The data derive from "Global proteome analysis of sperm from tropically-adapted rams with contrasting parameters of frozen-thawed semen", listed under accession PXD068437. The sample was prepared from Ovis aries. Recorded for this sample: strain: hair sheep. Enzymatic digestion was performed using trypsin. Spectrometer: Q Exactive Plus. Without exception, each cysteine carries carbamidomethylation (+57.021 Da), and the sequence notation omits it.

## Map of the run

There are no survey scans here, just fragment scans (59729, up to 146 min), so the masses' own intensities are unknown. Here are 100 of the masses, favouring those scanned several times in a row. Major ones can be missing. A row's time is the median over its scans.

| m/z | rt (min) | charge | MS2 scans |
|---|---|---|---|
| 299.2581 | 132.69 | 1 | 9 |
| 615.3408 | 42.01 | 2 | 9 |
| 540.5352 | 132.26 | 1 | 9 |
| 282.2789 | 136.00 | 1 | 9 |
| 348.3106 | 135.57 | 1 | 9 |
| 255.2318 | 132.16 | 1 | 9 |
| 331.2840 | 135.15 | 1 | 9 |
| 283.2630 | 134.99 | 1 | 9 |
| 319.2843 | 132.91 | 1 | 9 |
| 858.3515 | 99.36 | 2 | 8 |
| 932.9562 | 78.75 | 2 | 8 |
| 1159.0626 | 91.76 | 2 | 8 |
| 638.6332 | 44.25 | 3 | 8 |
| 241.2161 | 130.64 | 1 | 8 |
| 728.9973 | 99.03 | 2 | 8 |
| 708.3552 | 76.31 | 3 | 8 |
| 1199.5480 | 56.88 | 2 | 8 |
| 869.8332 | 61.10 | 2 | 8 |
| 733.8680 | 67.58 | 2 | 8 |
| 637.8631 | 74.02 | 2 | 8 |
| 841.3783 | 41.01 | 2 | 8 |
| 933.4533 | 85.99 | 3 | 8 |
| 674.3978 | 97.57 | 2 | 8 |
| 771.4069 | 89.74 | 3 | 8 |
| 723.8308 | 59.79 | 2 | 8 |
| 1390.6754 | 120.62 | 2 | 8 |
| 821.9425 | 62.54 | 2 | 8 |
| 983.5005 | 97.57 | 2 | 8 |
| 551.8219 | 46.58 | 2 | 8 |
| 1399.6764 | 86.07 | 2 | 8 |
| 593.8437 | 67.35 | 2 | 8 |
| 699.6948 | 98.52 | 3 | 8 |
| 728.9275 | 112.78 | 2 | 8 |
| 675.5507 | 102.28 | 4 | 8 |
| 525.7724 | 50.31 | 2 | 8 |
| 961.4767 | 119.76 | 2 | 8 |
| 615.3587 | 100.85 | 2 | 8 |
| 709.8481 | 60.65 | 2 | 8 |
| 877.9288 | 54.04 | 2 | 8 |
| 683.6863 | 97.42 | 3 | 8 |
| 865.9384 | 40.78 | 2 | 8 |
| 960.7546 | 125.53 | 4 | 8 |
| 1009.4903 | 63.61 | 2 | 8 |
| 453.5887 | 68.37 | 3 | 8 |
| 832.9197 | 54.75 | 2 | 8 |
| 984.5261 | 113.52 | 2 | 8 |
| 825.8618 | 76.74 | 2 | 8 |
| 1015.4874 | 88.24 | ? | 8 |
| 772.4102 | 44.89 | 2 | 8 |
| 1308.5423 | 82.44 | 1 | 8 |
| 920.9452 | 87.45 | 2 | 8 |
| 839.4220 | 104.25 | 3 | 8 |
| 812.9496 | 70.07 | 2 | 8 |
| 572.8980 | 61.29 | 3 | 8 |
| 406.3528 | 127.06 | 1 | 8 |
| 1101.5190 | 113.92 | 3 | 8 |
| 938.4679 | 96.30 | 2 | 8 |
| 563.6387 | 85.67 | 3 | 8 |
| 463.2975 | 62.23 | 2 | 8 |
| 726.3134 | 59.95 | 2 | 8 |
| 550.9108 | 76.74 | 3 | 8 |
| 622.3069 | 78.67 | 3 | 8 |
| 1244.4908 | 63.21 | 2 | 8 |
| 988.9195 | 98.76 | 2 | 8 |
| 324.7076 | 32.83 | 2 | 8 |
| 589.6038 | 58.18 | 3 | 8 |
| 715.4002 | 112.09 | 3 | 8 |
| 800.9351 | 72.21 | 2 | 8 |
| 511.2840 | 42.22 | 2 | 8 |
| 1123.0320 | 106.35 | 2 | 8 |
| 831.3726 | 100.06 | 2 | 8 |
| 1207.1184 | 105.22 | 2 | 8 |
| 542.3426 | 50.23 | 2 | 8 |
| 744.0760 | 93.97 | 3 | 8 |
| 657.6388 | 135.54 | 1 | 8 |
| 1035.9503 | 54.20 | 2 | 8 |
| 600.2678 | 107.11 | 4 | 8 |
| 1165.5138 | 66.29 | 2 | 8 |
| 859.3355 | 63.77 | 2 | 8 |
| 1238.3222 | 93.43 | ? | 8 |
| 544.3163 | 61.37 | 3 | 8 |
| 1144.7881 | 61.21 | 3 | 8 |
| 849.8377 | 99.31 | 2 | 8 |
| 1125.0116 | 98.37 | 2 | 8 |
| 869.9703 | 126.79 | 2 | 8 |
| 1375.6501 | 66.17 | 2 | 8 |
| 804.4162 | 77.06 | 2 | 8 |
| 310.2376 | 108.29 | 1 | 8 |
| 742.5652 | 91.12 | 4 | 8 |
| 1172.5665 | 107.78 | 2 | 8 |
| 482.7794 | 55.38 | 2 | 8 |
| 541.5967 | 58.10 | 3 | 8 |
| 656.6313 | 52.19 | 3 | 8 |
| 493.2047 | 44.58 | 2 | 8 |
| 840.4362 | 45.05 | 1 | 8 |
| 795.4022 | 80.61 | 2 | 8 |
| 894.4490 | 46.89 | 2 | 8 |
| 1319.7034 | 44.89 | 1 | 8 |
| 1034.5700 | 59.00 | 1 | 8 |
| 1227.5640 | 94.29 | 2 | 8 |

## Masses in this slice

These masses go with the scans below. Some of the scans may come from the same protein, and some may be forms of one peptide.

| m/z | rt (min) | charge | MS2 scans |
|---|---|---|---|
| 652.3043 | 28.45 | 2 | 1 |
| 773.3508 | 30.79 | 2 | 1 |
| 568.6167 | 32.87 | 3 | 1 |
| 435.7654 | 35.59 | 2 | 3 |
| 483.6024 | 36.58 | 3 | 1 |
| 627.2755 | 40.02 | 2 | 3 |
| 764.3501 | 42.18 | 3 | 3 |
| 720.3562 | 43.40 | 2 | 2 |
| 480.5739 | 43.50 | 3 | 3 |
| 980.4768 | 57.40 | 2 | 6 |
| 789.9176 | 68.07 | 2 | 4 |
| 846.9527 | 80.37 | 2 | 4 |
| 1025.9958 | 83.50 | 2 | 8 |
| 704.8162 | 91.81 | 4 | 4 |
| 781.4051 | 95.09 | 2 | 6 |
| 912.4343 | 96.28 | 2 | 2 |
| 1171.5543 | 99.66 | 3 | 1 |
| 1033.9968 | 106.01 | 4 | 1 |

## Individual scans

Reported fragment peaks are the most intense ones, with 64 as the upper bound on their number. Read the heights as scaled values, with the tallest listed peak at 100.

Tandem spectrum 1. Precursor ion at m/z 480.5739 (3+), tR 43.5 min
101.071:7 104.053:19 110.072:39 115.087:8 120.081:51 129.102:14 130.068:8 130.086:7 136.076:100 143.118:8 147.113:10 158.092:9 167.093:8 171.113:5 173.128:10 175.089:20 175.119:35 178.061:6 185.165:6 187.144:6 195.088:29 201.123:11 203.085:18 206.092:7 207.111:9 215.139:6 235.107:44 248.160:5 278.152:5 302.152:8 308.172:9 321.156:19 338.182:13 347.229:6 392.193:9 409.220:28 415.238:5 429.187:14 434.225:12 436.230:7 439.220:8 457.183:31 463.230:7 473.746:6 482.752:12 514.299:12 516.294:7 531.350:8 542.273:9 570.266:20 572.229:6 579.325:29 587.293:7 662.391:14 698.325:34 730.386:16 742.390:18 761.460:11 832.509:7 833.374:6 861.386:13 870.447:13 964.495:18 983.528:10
Shortlist:
* DFGHIQYVAAYR | 99%
Protein: Hyaluronan and proteoglycan link protein 3 (JEQ12_007709, A0A835ZXX5)
Annotated peaks: 175.119 y1; 338.182 y2; 409.220 y3; 579.325 y5; 742.390 y6; 870.447 y7; 983.528 y8; 457.183 b4; 570.266 b5; 698.325 b6; 861.386 b7; 158.092 y1-NH3; 321.156 y2-NH3; 392.193 y3-NH3; 463.230 y4-NH3; 235.107 a2; 429.187 a4; 542.273 a5; 143.118 internal VA-CO; 167.093 internal GH-CO; 171.113 internal VA; 195.088 internal GH; 308.172 internal GHI; 436.230 internal GHIQ; 101.071 immonium Q; 110.072 immonium H; 120.081 immonium F; 136.076 immonium Y

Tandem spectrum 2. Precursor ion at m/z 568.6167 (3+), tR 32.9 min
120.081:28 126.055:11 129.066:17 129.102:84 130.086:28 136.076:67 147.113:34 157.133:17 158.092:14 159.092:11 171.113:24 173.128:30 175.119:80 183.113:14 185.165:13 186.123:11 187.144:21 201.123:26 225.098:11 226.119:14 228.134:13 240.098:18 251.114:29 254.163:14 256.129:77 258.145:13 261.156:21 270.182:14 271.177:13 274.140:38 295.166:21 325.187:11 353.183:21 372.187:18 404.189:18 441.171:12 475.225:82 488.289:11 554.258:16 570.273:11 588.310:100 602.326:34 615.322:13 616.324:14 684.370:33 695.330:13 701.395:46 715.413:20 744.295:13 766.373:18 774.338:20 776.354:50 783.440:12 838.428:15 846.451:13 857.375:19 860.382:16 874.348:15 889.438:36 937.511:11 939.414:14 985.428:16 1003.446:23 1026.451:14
Shortlist:
* ISSHEGYTQIIANDR | 99%
Protein: Protein Flattop (JEQ12_001105, A0A836AE98)
Annotated peaks: 175.119 y1; 404.189 y3; 475.225 y4; 588.310 y5; 701.395 y6; 201.123 b2; 554.258 b5; 774.338 b7; 1003.446 b9; 158.092 y1-NH3; 684.370 y6-NH3; 183.113 b2-H2O; 857.375 b8-H2O; 985.428 b9-H2O; 173.128 a2; 441.171 internal SSHE; 136.076 immonium Y

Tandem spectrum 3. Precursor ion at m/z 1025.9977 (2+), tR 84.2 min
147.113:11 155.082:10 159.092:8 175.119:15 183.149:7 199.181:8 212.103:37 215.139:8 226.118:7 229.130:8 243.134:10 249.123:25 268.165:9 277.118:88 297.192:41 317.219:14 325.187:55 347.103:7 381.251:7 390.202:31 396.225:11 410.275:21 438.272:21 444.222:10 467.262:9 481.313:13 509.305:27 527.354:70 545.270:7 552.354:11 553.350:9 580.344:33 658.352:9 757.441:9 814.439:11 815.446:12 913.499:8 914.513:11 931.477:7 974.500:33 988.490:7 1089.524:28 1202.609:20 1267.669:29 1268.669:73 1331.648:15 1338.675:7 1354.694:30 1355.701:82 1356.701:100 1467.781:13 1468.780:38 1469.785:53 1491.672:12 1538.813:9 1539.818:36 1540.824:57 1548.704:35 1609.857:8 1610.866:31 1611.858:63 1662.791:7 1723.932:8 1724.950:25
Shortlist:
* FELLGCELDGCTEPLGLK | 99%
Protein: Hyaluronan and proteoglycan link protein 3 (JEQ12_007709, A0A835ZXX5)
Annotated peaks: 147.113 y1; 317.219 y3; 527.354 y5; 757.441 y7; 974.500 y9; 1089.524 y10; 545.270 y10++; 1202.609 y11; 1331.648 y12; 1491.672 y13; 1548.704 y14; 277.118 b2; 390.202 b3; 249.123 a2; 268.165 internal PLG; 347.103 internal GCE; 381.251 internal PLGL

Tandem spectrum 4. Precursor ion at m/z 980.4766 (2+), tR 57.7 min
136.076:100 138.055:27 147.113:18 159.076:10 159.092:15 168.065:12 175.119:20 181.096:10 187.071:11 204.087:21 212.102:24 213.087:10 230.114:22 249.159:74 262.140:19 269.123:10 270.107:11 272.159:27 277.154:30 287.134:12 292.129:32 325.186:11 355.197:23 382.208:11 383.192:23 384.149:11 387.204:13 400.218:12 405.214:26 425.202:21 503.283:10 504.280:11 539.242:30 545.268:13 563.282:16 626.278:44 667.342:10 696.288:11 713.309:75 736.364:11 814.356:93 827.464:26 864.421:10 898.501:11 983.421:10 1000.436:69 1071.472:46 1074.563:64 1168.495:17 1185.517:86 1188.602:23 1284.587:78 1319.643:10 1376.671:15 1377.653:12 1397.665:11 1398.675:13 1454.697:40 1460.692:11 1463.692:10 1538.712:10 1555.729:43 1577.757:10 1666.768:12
Shortlist:
* LYQTGIVNAWTSSNYDK | 99%
Protein: Hyaluronan and proteoglycan link protein 3 (JEQ12_007709, A0A835ZXX5)
Annotated peaks: 147.113 y1; 262.140 y2; 425.202 y3; 539.242 y4; 626.278 y5; 713.309 y6; 814.356 y7; 1000.436 y8; 1071.472 y9; 1185.517 y10; 1284.587 y11; 1397.665 y12; 1454.697 y13; 1555.729 y14; 277.154 b2; 405.214 b3; 563.282 b5; 696.288 y6-NH3; 1168.495 y10-NH3; 1538.712 y14-NH3; 1666.768 y15-NH3; 387.204 b3-H2O; 545.268 b5-H2O; 249.159 a2; 159.076 internal TG; 212.102 internal QT-H2O; 230.114 internal QT; 269.123 internal QTG-H2O; 272.159 internal TGI; 287.134 internal QTG; 292.129 internal YQ; 400.218 internal QTGI; 136.076 immonium Y; 159.092 immonium W; 1398.675 y12 iso1

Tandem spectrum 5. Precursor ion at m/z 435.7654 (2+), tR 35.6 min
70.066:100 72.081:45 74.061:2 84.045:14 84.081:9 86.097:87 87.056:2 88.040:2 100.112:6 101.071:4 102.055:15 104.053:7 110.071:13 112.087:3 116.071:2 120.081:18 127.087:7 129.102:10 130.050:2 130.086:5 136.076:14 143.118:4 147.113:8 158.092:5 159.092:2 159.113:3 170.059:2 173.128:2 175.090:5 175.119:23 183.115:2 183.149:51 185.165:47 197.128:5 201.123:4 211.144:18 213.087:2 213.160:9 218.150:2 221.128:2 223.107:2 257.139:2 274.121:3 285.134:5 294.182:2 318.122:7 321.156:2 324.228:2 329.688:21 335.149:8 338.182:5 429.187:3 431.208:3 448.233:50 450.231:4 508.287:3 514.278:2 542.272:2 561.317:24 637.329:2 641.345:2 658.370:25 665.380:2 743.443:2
Shortlist:
* LVPIICR | 98%
Protein: Hyaluronan and proteoglycan link protein 3 (JEQ12_007709, A0A835ZXX5)
Annotated peaks: 175.119 y1; 335.149 y2; 448.233 y3; 561.317 y4; 658.370 y5; 329.688 y5++; 213.160 b2; 158.092 y1-NH3; 318.122 y2-NH3; 431.208 y3-NH3; 641.345 y5-NH3; 185.165 a2; 183.149 internal PI-CO; 197.128 internal VP; 211.144 internal PI; 274.121 internal IC; 324.228 internal PII; 70.066 immonium P; 72.081 immonium V; 86.097 immonium L/I; 112.087 immonium R-NH3

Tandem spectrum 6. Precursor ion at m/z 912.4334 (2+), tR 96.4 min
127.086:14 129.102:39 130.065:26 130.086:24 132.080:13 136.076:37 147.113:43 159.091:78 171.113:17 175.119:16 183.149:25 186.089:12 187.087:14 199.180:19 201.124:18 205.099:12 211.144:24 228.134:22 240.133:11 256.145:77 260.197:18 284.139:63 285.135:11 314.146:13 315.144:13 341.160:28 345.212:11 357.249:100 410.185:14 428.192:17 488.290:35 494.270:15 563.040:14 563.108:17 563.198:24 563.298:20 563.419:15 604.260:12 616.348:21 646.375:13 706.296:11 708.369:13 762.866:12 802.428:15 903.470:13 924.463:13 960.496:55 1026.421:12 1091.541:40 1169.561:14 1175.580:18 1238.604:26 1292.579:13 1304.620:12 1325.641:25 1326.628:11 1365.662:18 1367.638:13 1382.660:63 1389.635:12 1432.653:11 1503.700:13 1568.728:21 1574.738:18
Shortlist:
* ASPWGSFMGTWQMPLK | 99%
Protein: Protein Flattop (JEQ12_001105, A0A836AE98)
Annotated peaks: 147.113 y1; 260.197 y2; 357.249 y3; 488.290 y4; 616.348 y5; 802.428 y6; 903.470 y7; 960.496 y8; 1091.541 y9; 1238.604 y10; 1325.641 y11; 1382.660 y12; 1568.728 y13; 129.102 y1-H2O; 130.086 y1-NH3; 228.134 a3; 183.149 internal PL-CO; 211.144 internal PL; 256.145 internal PW-CO; 284.139 internal PW; 315.144 internal WQ; 341.160 internal PWG; 428.192 internal SPWG; 706.296 internal PWGSFM; 159.091 immonium W

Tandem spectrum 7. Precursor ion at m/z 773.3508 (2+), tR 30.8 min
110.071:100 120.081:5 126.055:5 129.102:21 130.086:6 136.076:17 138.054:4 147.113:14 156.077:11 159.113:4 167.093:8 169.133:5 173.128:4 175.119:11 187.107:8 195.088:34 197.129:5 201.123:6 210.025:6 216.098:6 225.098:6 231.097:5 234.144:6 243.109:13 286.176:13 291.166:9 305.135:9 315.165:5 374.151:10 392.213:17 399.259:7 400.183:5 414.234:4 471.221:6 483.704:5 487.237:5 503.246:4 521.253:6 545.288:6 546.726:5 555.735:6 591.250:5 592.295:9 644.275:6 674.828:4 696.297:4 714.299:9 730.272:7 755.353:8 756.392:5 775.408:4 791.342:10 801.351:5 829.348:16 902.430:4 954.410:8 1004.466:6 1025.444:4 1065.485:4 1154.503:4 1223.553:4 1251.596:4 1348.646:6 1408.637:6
Shortlist:
* HGQGTYFYAETGSK | 99%
Protein: Radial spoke head component 1 (RSPH1, A0AC11DQ20)
Annotated peaks: 147.113 y1; 234.144 y2; 291.166 y3; 392.213 y4; 521.253 y5; 592.295 y6; 755.353 y7; 902.430 y8; 1065.485 y9; 1223.553 y11; 1408.637 y13; 195.088 b2; 644.275 b6; 791.342 b7; 954.410 b8; 1025.444 b9; 1154.503 b10; 129.102 y1-H2O; 130.086 y1-NH3; 503.246 y5-H2O; 305.135 b3-H2O; 167.093 a2; 231.097 internal ET; 243.109 internal GQG; 110.071 immonium H; 120.081 immonium F; 136.076 immonium Y

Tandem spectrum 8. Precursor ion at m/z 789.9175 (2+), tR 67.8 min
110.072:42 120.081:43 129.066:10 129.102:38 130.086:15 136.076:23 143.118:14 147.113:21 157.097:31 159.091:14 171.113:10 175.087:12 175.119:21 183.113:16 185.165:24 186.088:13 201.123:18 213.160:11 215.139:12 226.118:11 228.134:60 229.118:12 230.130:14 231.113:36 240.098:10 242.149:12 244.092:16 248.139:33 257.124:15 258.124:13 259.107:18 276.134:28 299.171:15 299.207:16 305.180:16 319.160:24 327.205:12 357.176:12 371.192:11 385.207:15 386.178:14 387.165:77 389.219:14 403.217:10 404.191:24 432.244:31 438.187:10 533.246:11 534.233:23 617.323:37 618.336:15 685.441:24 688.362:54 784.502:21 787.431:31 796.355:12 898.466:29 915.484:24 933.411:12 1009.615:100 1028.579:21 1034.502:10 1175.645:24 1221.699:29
Shortlist:
* QFQFIQVAGQLGDK | 99%
Protein: Hyaluronan and proteoglycan link protein 3 (JEQ12_007709, A0A835ZXX5)
Annotated peaks: 147.113 y1; 319.160 y3; 432.244 y4; 617.323 y6; 688.362 y7; 787.431 y8; 915.484 y9; 1028.579 y10; 1175.645 y11; 276.134 b2; 404.191 b3; 129.102 y1-H2O; 130.086 y1-NH3; 898.466 y9-NH3; 258.124 b2-H2O; 259.107 b2-NH3; 386.178 b3-H2O; 387.165 b3-NH3; 533.246 b4-H2O; 534.233 b4-NH3; 248.139 a2; 129.066 internal AG; 143.118 internal VA-CO; 171.113 internal VA; 186.088 internal GQ; 228.134 internal QV; 242.149 internal IQ; 257.124 internal AGQ; 299.171 internal QVA; 389.219 internal QFI; 120.081 immonium F
Likely interfering peptide: LDQPDPGAVAAAAILR (2+, m/z 789.44): 175.119 y1; 229.118 b2; 357.176 b3; 784.502 y8; 1009.615 y11; 1221.699 y13

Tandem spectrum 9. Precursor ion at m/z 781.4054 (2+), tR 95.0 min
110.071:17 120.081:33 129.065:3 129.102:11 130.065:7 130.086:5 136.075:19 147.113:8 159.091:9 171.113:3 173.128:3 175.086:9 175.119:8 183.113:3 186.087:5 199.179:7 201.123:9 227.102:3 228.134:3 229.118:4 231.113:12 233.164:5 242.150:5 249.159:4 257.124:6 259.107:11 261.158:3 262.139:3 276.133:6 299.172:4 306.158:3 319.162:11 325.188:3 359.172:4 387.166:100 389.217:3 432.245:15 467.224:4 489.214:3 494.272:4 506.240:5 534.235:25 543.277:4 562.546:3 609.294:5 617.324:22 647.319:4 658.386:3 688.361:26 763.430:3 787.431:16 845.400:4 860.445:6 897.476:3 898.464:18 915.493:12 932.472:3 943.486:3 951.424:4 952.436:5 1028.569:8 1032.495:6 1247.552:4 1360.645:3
Against scan 8, this peptide measures about 17.02 Da lighter. Recurring here: that scan's y1, y3, y4, y6, y7, y8, y9 and y10. Moved by the same mass: scan 8's b2 to 259.107, b3 to 387.166.
Shortlist:
* (pyro)-QFQFIQVAGQLGDK | 99%
Protein: Hyaluronan and proteoglycan link protein 3 (JEQ12_007709, A0A835ZXX5)
Annotated peaks: 147.113 y1; 262.139 y2; 319.162 y3; 432.245 y4; 617.324 y6; 688.361 y7; 787.431 y8; 915.493 y9; 1028.569 y10; 259.107 b2; 387.166 b3; 534.235 b4; 647.319 b5; 129.102 y1-H2O; 130.086 y1-NH3; 543.277 y5-NH3; 897.476 y9-H2O; 898.464 y9-NH3; 231.113 a2; 359.172 a3; 506.240 a4; 129.065 internal AG; 171.113 internal VA; 186.087 internal GQ; 228.134 internal QV; 233.164 internal FI-CO; 242.150 internal IQ; 257.124 internal AGQ; 261.158 internal FI; 276.133 internal FQ; 299.172 internal QVA; 389.217 internal QFI; 120.081 immonium F

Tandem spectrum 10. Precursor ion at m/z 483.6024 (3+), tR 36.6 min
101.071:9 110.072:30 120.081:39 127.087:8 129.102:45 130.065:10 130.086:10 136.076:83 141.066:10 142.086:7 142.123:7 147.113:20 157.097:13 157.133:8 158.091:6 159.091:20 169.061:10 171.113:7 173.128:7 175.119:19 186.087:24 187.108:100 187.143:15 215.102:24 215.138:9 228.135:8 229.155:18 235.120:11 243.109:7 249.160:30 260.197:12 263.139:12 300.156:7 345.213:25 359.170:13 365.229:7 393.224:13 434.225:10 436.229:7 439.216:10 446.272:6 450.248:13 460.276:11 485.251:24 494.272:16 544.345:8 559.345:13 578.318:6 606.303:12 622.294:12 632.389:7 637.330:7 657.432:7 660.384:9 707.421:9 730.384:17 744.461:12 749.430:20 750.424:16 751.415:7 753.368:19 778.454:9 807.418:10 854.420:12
Shortlist:
* YLQNWSLAKPTK | 90%
Protein: Protein Flattop (JEQ12_001105, A0A836AE98)
Annotated peaks: 147.113 y1; 345.213 y3; 544.345 y5; 657.432 y6; 744.461 y7; 129.102 y1-H2O; 130.086 y1-NH3; 249.160 a2; 101.071 immonium Q; 136.076 immonium Y; 159.091 immonium W

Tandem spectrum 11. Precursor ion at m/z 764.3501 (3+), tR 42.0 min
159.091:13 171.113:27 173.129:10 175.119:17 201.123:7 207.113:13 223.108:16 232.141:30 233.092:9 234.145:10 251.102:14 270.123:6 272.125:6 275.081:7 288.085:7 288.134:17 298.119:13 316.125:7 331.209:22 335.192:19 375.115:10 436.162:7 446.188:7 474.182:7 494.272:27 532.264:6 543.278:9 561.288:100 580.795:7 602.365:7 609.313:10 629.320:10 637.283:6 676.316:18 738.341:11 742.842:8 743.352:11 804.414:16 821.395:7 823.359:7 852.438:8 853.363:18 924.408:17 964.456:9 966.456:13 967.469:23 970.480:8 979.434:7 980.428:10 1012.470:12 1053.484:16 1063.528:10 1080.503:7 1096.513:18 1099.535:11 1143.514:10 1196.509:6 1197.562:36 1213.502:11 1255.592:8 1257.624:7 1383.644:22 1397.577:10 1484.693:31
Shortlist:
* VAYSDDGVTWTEYKDPETSK | 99%
Protein: Hyaluronan and proteoglycan link protein 3 (JEQ12_007709, A0A835ZXX5)
Annotated peaks: 234.145 y2; 335.192 y3; 561.288 y5; 676.316 y6; 804.414 y7; 967.469 y8; 1096.513 y9; 1197.562 y10; 1383.644 y11; 1484.693 y12; 742.842 y12++; 979.434 y17++; 171.113 b2; 543.278 y5-H2O; 173.129 internal VT-CO; 201.123 internal VT; 223.108 internal YS-CO; 233.092 internal YS-H2O; 251.102 internal YS; 270.123 internal TW-H2O; 272.125 internal DGV; 288.085 internal DDG; 288.134 internal TW; 375.115 internal SDDG

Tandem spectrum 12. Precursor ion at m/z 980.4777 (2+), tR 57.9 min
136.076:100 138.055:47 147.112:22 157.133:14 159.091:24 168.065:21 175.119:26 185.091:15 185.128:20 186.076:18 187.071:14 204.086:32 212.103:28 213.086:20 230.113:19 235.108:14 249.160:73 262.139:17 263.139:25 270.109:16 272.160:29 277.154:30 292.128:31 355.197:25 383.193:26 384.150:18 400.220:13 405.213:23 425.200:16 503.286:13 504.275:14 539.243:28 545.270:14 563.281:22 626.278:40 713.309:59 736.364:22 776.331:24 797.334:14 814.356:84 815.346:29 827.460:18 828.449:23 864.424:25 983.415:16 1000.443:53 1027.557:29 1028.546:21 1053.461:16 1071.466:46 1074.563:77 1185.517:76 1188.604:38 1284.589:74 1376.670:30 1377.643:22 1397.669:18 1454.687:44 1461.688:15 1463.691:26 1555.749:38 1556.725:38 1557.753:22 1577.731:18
The same precursor as scan 4 and at about the same time. The peaks in common include scan 4's y7, y8, y9, y10, y11, y12, y13 and y14.
Shortlist:
* LYQTGIVNAWTSSNYDK | 99%
Protein: Hyaluronan and proteoglycan link protein 3 (JEQ12_007709, A0A835ZXX5)
Annotated peaks: 147.112 y1; 262.139 y2; 425.200 y3; 539.243 y4; 626.278 y5; 713.309 y6; 814.356 y7; 1000.443 y8; 1071.466 y9; 1185.517 y10; 1284.589 y11; 1397.669 y12; 1454.687 y13; 1555.749 y14; 277.154 b2; 405.213 b3; 563.281 b5; 797.334 y7-NH3; 983.415 y8-NH3; 1053.461 y9-H2O; 545.270 b5-H2O; 249.160 a2; 212.103 internal QT-H2O; 230.113 internal QT; 272.160 internal TGI; 292.128 internal YQ; 400.220 internal QTGI; 136.076 immonium Y; 159.091 immonium W

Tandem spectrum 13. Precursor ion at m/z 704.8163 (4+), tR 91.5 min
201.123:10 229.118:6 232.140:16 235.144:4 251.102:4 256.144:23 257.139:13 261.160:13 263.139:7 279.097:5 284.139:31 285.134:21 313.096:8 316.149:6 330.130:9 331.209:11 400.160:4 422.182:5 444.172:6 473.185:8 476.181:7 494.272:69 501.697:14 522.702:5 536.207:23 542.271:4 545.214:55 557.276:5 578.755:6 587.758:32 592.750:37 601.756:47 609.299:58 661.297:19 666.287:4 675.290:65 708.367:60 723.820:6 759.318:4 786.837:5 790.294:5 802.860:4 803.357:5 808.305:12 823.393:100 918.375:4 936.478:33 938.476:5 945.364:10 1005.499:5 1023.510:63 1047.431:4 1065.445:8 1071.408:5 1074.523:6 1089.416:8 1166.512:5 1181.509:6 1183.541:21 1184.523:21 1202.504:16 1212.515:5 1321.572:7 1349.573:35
Shortlist:
* HGHGVYYYVNNDTYTGEWFAHQR at M+2 | 25%
* HGHGVYYYVN(deam)NDTYTGEWFAHQR at M+1 | 5%
* HGHGVYYYVNN(deam)DTYTGEWFAHQR at M+1 | 5%
Protein: Radial spoke head component 1 (RSPH1, A0AC11DQ20), if the peptide is right
Annotated peaks (top candidate): 256.144 y4++; 557.276 y9-H2O++

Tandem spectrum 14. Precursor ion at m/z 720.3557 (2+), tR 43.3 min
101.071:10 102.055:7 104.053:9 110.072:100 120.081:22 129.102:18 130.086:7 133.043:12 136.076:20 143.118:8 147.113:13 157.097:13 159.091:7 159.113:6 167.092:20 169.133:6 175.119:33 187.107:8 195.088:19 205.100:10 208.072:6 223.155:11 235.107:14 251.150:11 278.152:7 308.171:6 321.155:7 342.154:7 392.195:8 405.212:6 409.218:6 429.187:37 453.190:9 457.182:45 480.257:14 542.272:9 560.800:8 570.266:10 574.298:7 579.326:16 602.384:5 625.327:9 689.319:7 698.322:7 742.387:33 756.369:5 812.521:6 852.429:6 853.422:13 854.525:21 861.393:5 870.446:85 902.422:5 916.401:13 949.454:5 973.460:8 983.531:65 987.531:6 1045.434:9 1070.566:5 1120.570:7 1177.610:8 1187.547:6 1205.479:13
The same neutral mass as scan 1, in a different charge state and at about the same time. Shared peaks include that scan's b6, b7, y1, y3, y5, y6, y7 and y8.
Shortlist:
* DFGHIQYVAAYR | 99%
Protein: Hyaluronan and proteoglycan link protein 3 (JEQ12_007709, A0A835ZXX5)
Annotated peaks: 175.119 y1; 409.218 y3; 480.257 y4; 579.326 y5; 742.387 y6; 870.446 y7; 983.531 y8; 560.800 y9++; 1177.610 y10; 457.182 b4; 570.266 b5; 698.322 b6; 861.393 b7; 321.155 y2-NH3; 392.195 y3-NH3; 853.422 y7-NH3; 235.107 a2; 429.187 a4; 542.272 a5; 167.092 internal GH-CO; 195.088 internal GH; 223.155 internal HI-CO; 251.150 internal HI; 308.171 internal GHI; 342.154 internal FGH; 405.212 internal IQY; 101.071 immonium Q; 110.072 immonium H; 120.081 immonium F; 136.076 immonium Y

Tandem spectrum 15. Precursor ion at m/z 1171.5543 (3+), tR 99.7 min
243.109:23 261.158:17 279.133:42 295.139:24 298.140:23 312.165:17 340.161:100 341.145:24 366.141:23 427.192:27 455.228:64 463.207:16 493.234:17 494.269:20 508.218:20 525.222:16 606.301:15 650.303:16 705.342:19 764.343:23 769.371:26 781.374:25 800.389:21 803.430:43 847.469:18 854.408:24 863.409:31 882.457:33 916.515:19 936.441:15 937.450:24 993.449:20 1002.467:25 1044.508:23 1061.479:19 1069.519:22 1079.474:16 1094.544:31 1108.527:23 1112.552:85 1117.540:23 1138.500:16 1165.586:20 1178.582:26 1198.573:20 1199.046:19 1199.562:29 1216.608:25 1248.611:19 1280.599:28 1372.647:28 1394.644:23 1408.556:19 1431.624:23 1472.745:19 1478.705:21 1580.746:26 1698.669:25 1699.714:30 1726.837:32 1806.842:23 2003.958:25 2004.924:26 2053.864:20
Shortlist: no reliable match

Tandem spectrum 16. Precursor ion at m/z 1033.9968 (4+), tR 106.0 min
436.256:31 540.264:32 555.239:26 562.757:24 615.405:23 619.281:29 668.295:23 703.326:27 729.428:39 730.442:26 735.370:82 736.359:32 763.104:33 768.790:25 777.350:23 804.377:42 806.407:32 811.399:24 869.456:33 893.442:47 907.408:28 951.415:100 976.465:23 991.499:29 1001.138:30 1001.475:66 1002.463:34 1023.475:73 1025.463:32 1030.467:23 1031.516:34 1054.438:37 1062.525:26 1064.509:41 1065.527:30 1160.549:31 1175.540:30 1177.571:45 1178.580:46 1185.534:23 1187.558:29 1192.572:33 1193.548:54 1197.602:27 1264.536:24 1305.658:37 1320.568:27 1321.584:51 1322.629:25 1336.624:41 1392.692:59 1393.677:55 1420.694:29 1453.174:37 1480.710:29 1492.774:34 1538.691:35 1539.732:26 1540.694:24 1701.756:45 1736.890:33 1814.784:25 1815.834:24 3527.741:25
Shortlist: not identified

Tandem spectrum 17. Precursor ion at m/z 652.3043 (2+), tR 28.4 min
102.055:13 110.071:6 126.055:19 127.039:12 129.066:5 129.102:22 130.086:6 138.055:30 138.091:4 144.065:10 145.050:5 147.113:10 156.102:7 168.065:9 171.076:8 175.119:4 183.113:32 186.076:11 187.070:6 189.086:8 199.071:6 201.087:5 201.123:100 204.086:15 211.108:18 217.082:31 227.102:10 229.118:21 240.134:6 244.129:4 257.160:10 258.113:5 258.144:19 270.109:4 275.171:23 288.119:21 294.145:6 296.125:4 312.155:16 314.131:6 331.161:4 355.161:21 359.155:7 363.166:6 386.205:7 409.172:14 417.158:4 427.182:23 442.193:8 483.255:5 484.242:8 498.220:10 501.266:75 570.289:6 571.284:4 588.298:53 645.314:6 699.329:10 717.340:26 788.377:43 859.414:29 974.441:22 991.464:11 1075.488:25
Shortlist:
* EVTDAAESPEQK | 99%
Protein: Uncharacterized protein (SLC16A1, A0AC11BRF8)
Annotated peaks: 147.113 y1; 275.171 y2; 501.266 y4; 588.298 y5; 717.340 y6; 788.377 y7; 859.414 y8; 974.441 y9; 1075.488 y10; 229.118 b2; 129.102 y1-H2O; 130.086 y1-NH3; 257.160 y2-H2O; 258.144 y2-NH3; 386.205 y3-H2O; 483.255 y4-H2O; 484.242 y4-NH3; 570.289 y5-H2O; 699.329 y6-H2O; 211.108 b2-H2O; 312.155 b3-H2O; 427.182 b4-H2O; 498.220 b5-H2O; 102.055 a1; 201.123 a2; 187.070 internal DA; 189.086 internal TD-CO; 199.071 internal TD-H2O; 201.087 internal AE; 217.082 internal TD; 227.102 internal PE; 270.109 internal TDA-H2O; 288.119 internal TDA; 296.125 internal ESP-H2O; 314.131 internal ESP; 355.161 internal PEQ; 359.155 internal TDAA; 442.193 internal SPEQ

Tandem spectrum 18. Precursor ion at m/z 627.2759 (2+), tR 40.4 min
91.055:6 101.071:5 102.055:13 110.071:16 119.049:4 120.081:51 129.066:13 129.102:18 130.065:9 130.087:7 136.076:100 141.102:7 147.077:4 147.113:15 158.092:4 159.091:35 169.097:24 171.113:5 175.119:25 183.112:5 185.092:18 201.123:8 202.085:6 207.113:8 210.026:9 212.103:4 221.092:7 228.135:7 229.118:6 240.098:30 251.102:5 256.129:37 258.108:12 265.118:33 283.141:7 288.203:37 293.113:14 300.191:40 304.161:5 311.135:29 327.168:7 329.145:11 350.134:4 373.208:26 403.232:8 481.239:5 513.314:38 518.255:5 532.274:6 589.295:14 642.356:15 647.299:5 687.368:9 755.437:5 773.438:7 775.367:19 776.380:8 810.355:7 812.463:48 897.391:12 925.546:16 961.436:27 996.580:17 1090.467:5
Shortlist:
* YEGEWADDLR | 99%
Protein: Radial spoke head component 1 (RSPH1, A0AC11DQ20)
Annotated peaks: 175.119 y1; 288.203 y2; 403.232 y3; 518.255 y4; 589.295 y5; 775.367 y6; 961.436 y8; 1090.467 y9; 293.113 b2; 350.134 b3; 158.092 y1-NH3; 265.118 a2; 102.055 immonium E; 136.076 immonium Y; 159.091 immonium W
Likely interfering peptide: EQALGLEPALGR (2+, m/z 627.34): 258.108 b2; 329.145 b3; 513.314 y5; 642.356 y6; 755.437 y7; 812.463 y8; 925.546 y9; 996.580 y10

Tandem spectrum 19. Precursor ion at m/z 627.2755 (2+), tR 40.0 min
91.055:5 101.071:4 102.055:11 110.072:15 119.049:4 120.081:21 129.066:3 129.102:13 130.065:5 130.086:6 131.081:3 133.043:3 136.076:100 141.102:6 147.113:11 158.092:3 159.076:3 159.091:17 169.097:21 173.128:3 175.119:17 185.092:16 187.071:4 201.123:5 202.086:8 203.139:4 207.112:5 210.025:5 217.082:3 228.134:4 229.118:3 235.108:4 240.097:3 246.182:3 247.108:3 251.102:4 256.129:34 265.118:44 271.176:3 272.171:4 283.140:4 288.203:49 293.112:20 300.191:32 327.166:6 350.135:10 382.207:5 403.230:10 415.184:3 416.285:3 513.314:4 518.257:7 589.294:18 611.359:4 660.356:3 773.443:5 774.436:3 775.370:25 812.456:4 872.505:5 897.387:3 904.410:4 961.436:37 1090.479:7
The same precursor as scan 18 and at about the same time. The peaks in common include scan 18's y1, y2, y3, y4, y5, y6, y8 and y9.
Shortlist:
* YEGEWADDLR | 99%
Protein: Radial spoke head component 1 (RSPH1, A0AC11DQ20)
Annotated peaks: 175.119 y1; 288.203 y2; 403.230 y3; 518.257 y4; 589.294 y5; 775.370 y6; 904.410 y7; 961.436 y8; 1090.479 y9; 293.112 b2; 350.135 b3; 158.092 y1-NH3; 271.176 y2-NH3; 265.118 a2; 159.076 internal EG-CO; 187.071 internal EG; 201.123 internal DL-CO; 229.118 internal DL; 415.184 internal ADDL; 102.055 immonium E; 136.076 immonium Y; 159.091 immonium W

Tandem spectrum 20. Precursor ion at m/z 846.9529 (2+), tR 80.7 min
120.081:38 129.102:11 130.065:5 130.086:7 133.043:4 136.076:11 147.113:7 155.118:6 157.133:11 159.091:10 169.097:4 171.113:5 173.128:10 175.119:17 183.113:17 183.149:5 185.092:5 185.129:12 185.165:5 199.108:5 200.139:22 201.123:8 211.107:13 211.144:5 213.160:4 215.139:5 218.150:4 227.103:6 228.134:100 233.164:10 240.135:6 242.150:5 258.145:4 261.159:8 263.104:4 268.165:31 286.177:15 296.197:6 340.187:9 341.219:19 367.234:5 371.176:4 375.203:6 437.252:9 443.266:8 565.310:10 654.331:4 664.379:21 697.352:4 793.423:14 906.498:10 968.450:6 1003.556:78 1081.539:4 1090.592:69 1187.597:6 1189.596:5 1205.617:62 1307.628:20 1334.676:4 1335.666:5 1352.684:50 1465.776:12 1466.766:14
Shortlist:
* INLFDSPLEVQYVR | 99%
Protein: Hyaluronan and proteoglycan link protein 3 (JEQ12_007709, A0A835ZXX5)
Annotated peaks: 175.119 y1; 437.252 y3; 565.310 y4; 664.379 y5; 793.423 y6; 906.498 y7; 1003.556 y8; 1090.592 y9; 1205.617 y10; 1352.684 y11; 1465.776 y12; 228.134 b2; 341.219 b3; 1187.597 y10-H2O; 1334.676 y11-H2O; 1335.666 y11-NH3; 211.107 b2-NH3; 200.139 a2; 183.149 internal PL-CO; 185.092 internal SP; 211.144 internal PL; 233.164 internal LF-CO; 261.159 internal LF; 263.104 internal FD; 340.187 internal PLE; 375.203 internal NLF; 120.081 immonium F; 136.076 immonium Y
Likely interfering peptide: ALTVPELTQQMFDAK (2+, m/z 846.44): 147.113 y1; 185.129 b2; 218.150 y2; 286.177 b3; 968.450 y8; 1081.539 y9; 1307.628 y11

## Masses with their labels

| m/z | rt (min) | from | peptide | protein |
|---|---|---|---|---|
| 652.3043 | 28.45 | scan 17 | EVTDAAESPEQK | SLC16A1 |
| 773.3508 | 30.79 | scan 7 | HGQGTYFYAETGSK | RSPH1 |
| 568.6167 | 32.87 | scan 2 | ISSHEGYTQIIANDR | Protein Flattop (A0A836AE98) |
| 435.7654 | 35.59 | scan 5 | LVPIICR | Hyaluronan and proteoglycan link protein 3 (A0A835ZXX5) |
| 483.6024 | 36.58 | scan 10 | YLQNWSLAKPTK | Protein Flattop (A0A836AE98) |
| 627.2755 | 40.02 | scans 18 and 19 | YEGEWADDLR | RSPH1 |
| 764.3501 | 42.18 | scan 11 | VAYSDDGVTWTEYKDPETSK | Hyaluronan and proteoglycan link protein 3 (A0A835ZXX5) |
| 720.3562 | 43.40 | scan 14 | DFGHIQYVAAYR | Hyaluronan and proteoglycan link protein 3 (A0A835ZXX5) |
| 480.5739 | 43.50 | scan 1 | DFGHIQYVAAYR | Hyaluronan and proteoglycan link protein 3 (A0A835ZXX5) |
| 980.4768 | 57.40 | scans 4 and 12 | LYQTGIVNAWTSSNYDK | Hyaluronan and proteoglycan link protein 3 (A0A835ZXX5) |
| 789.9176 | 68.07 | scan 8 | QFQFIQVAGQLGDK | Hyaluronan and proteoglycan link protein 3 (A0A835ZXX5) |
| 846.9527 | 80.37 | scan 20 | INLFDSPLEVQYVR | Hyaluronan and proteoglycan link protein 3 (A0A835ZXX5) |
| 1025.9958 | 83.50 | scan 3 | FELLGCELDGCTEPLGLK | Hyaluronan and proteoglycan link protein 3 (A0A835ZXX5) |
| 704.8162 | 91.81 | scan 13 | HGHGVYYYVNNDTYTGEWFAHQR at M+2 (only a guess) | RSPH1, if the peptide is right |
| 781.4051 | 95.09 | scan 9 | (pyro)-QFQFIQVAGQLGDK | Hyaluronan and proteoglycan link protein 3 (A0A835ZXX5) |
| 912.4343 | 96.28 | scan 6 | ASPWGSFMGTWQMPLK | Protein Flattop (A0A836AE98) |
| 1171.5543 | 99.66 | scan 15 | not assigned | - |
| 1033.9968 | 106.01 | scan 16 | not assigned | - |

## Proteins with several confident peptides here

- Scans 1, 3, 4, 5, 8, 9, 11, 12, 14 and 20: 7 peptides of Hyaluronan and proteoglycan link protein 3 (JEQ12_007709, A0A835ZXX5). These scans cover residues 150-166, 210-223, 236-256, 263-280 and 352-383 of its 805 residues.
- Scans 2, 6 and 10: 3 peptides of Protein Flattop (JEQ12_001105, A0A836AE98). These scans cover residues 18-29, 32-46 and 58-73 of its 204 residues.
- Scans 7, 18 and 19: 2 peptides of Radial spoke head component 1 (RSPH1, A0AC11DQ20). These scans cover residues 122-131 and 155-168 of its 329 residues. Scan 13 may belong here too.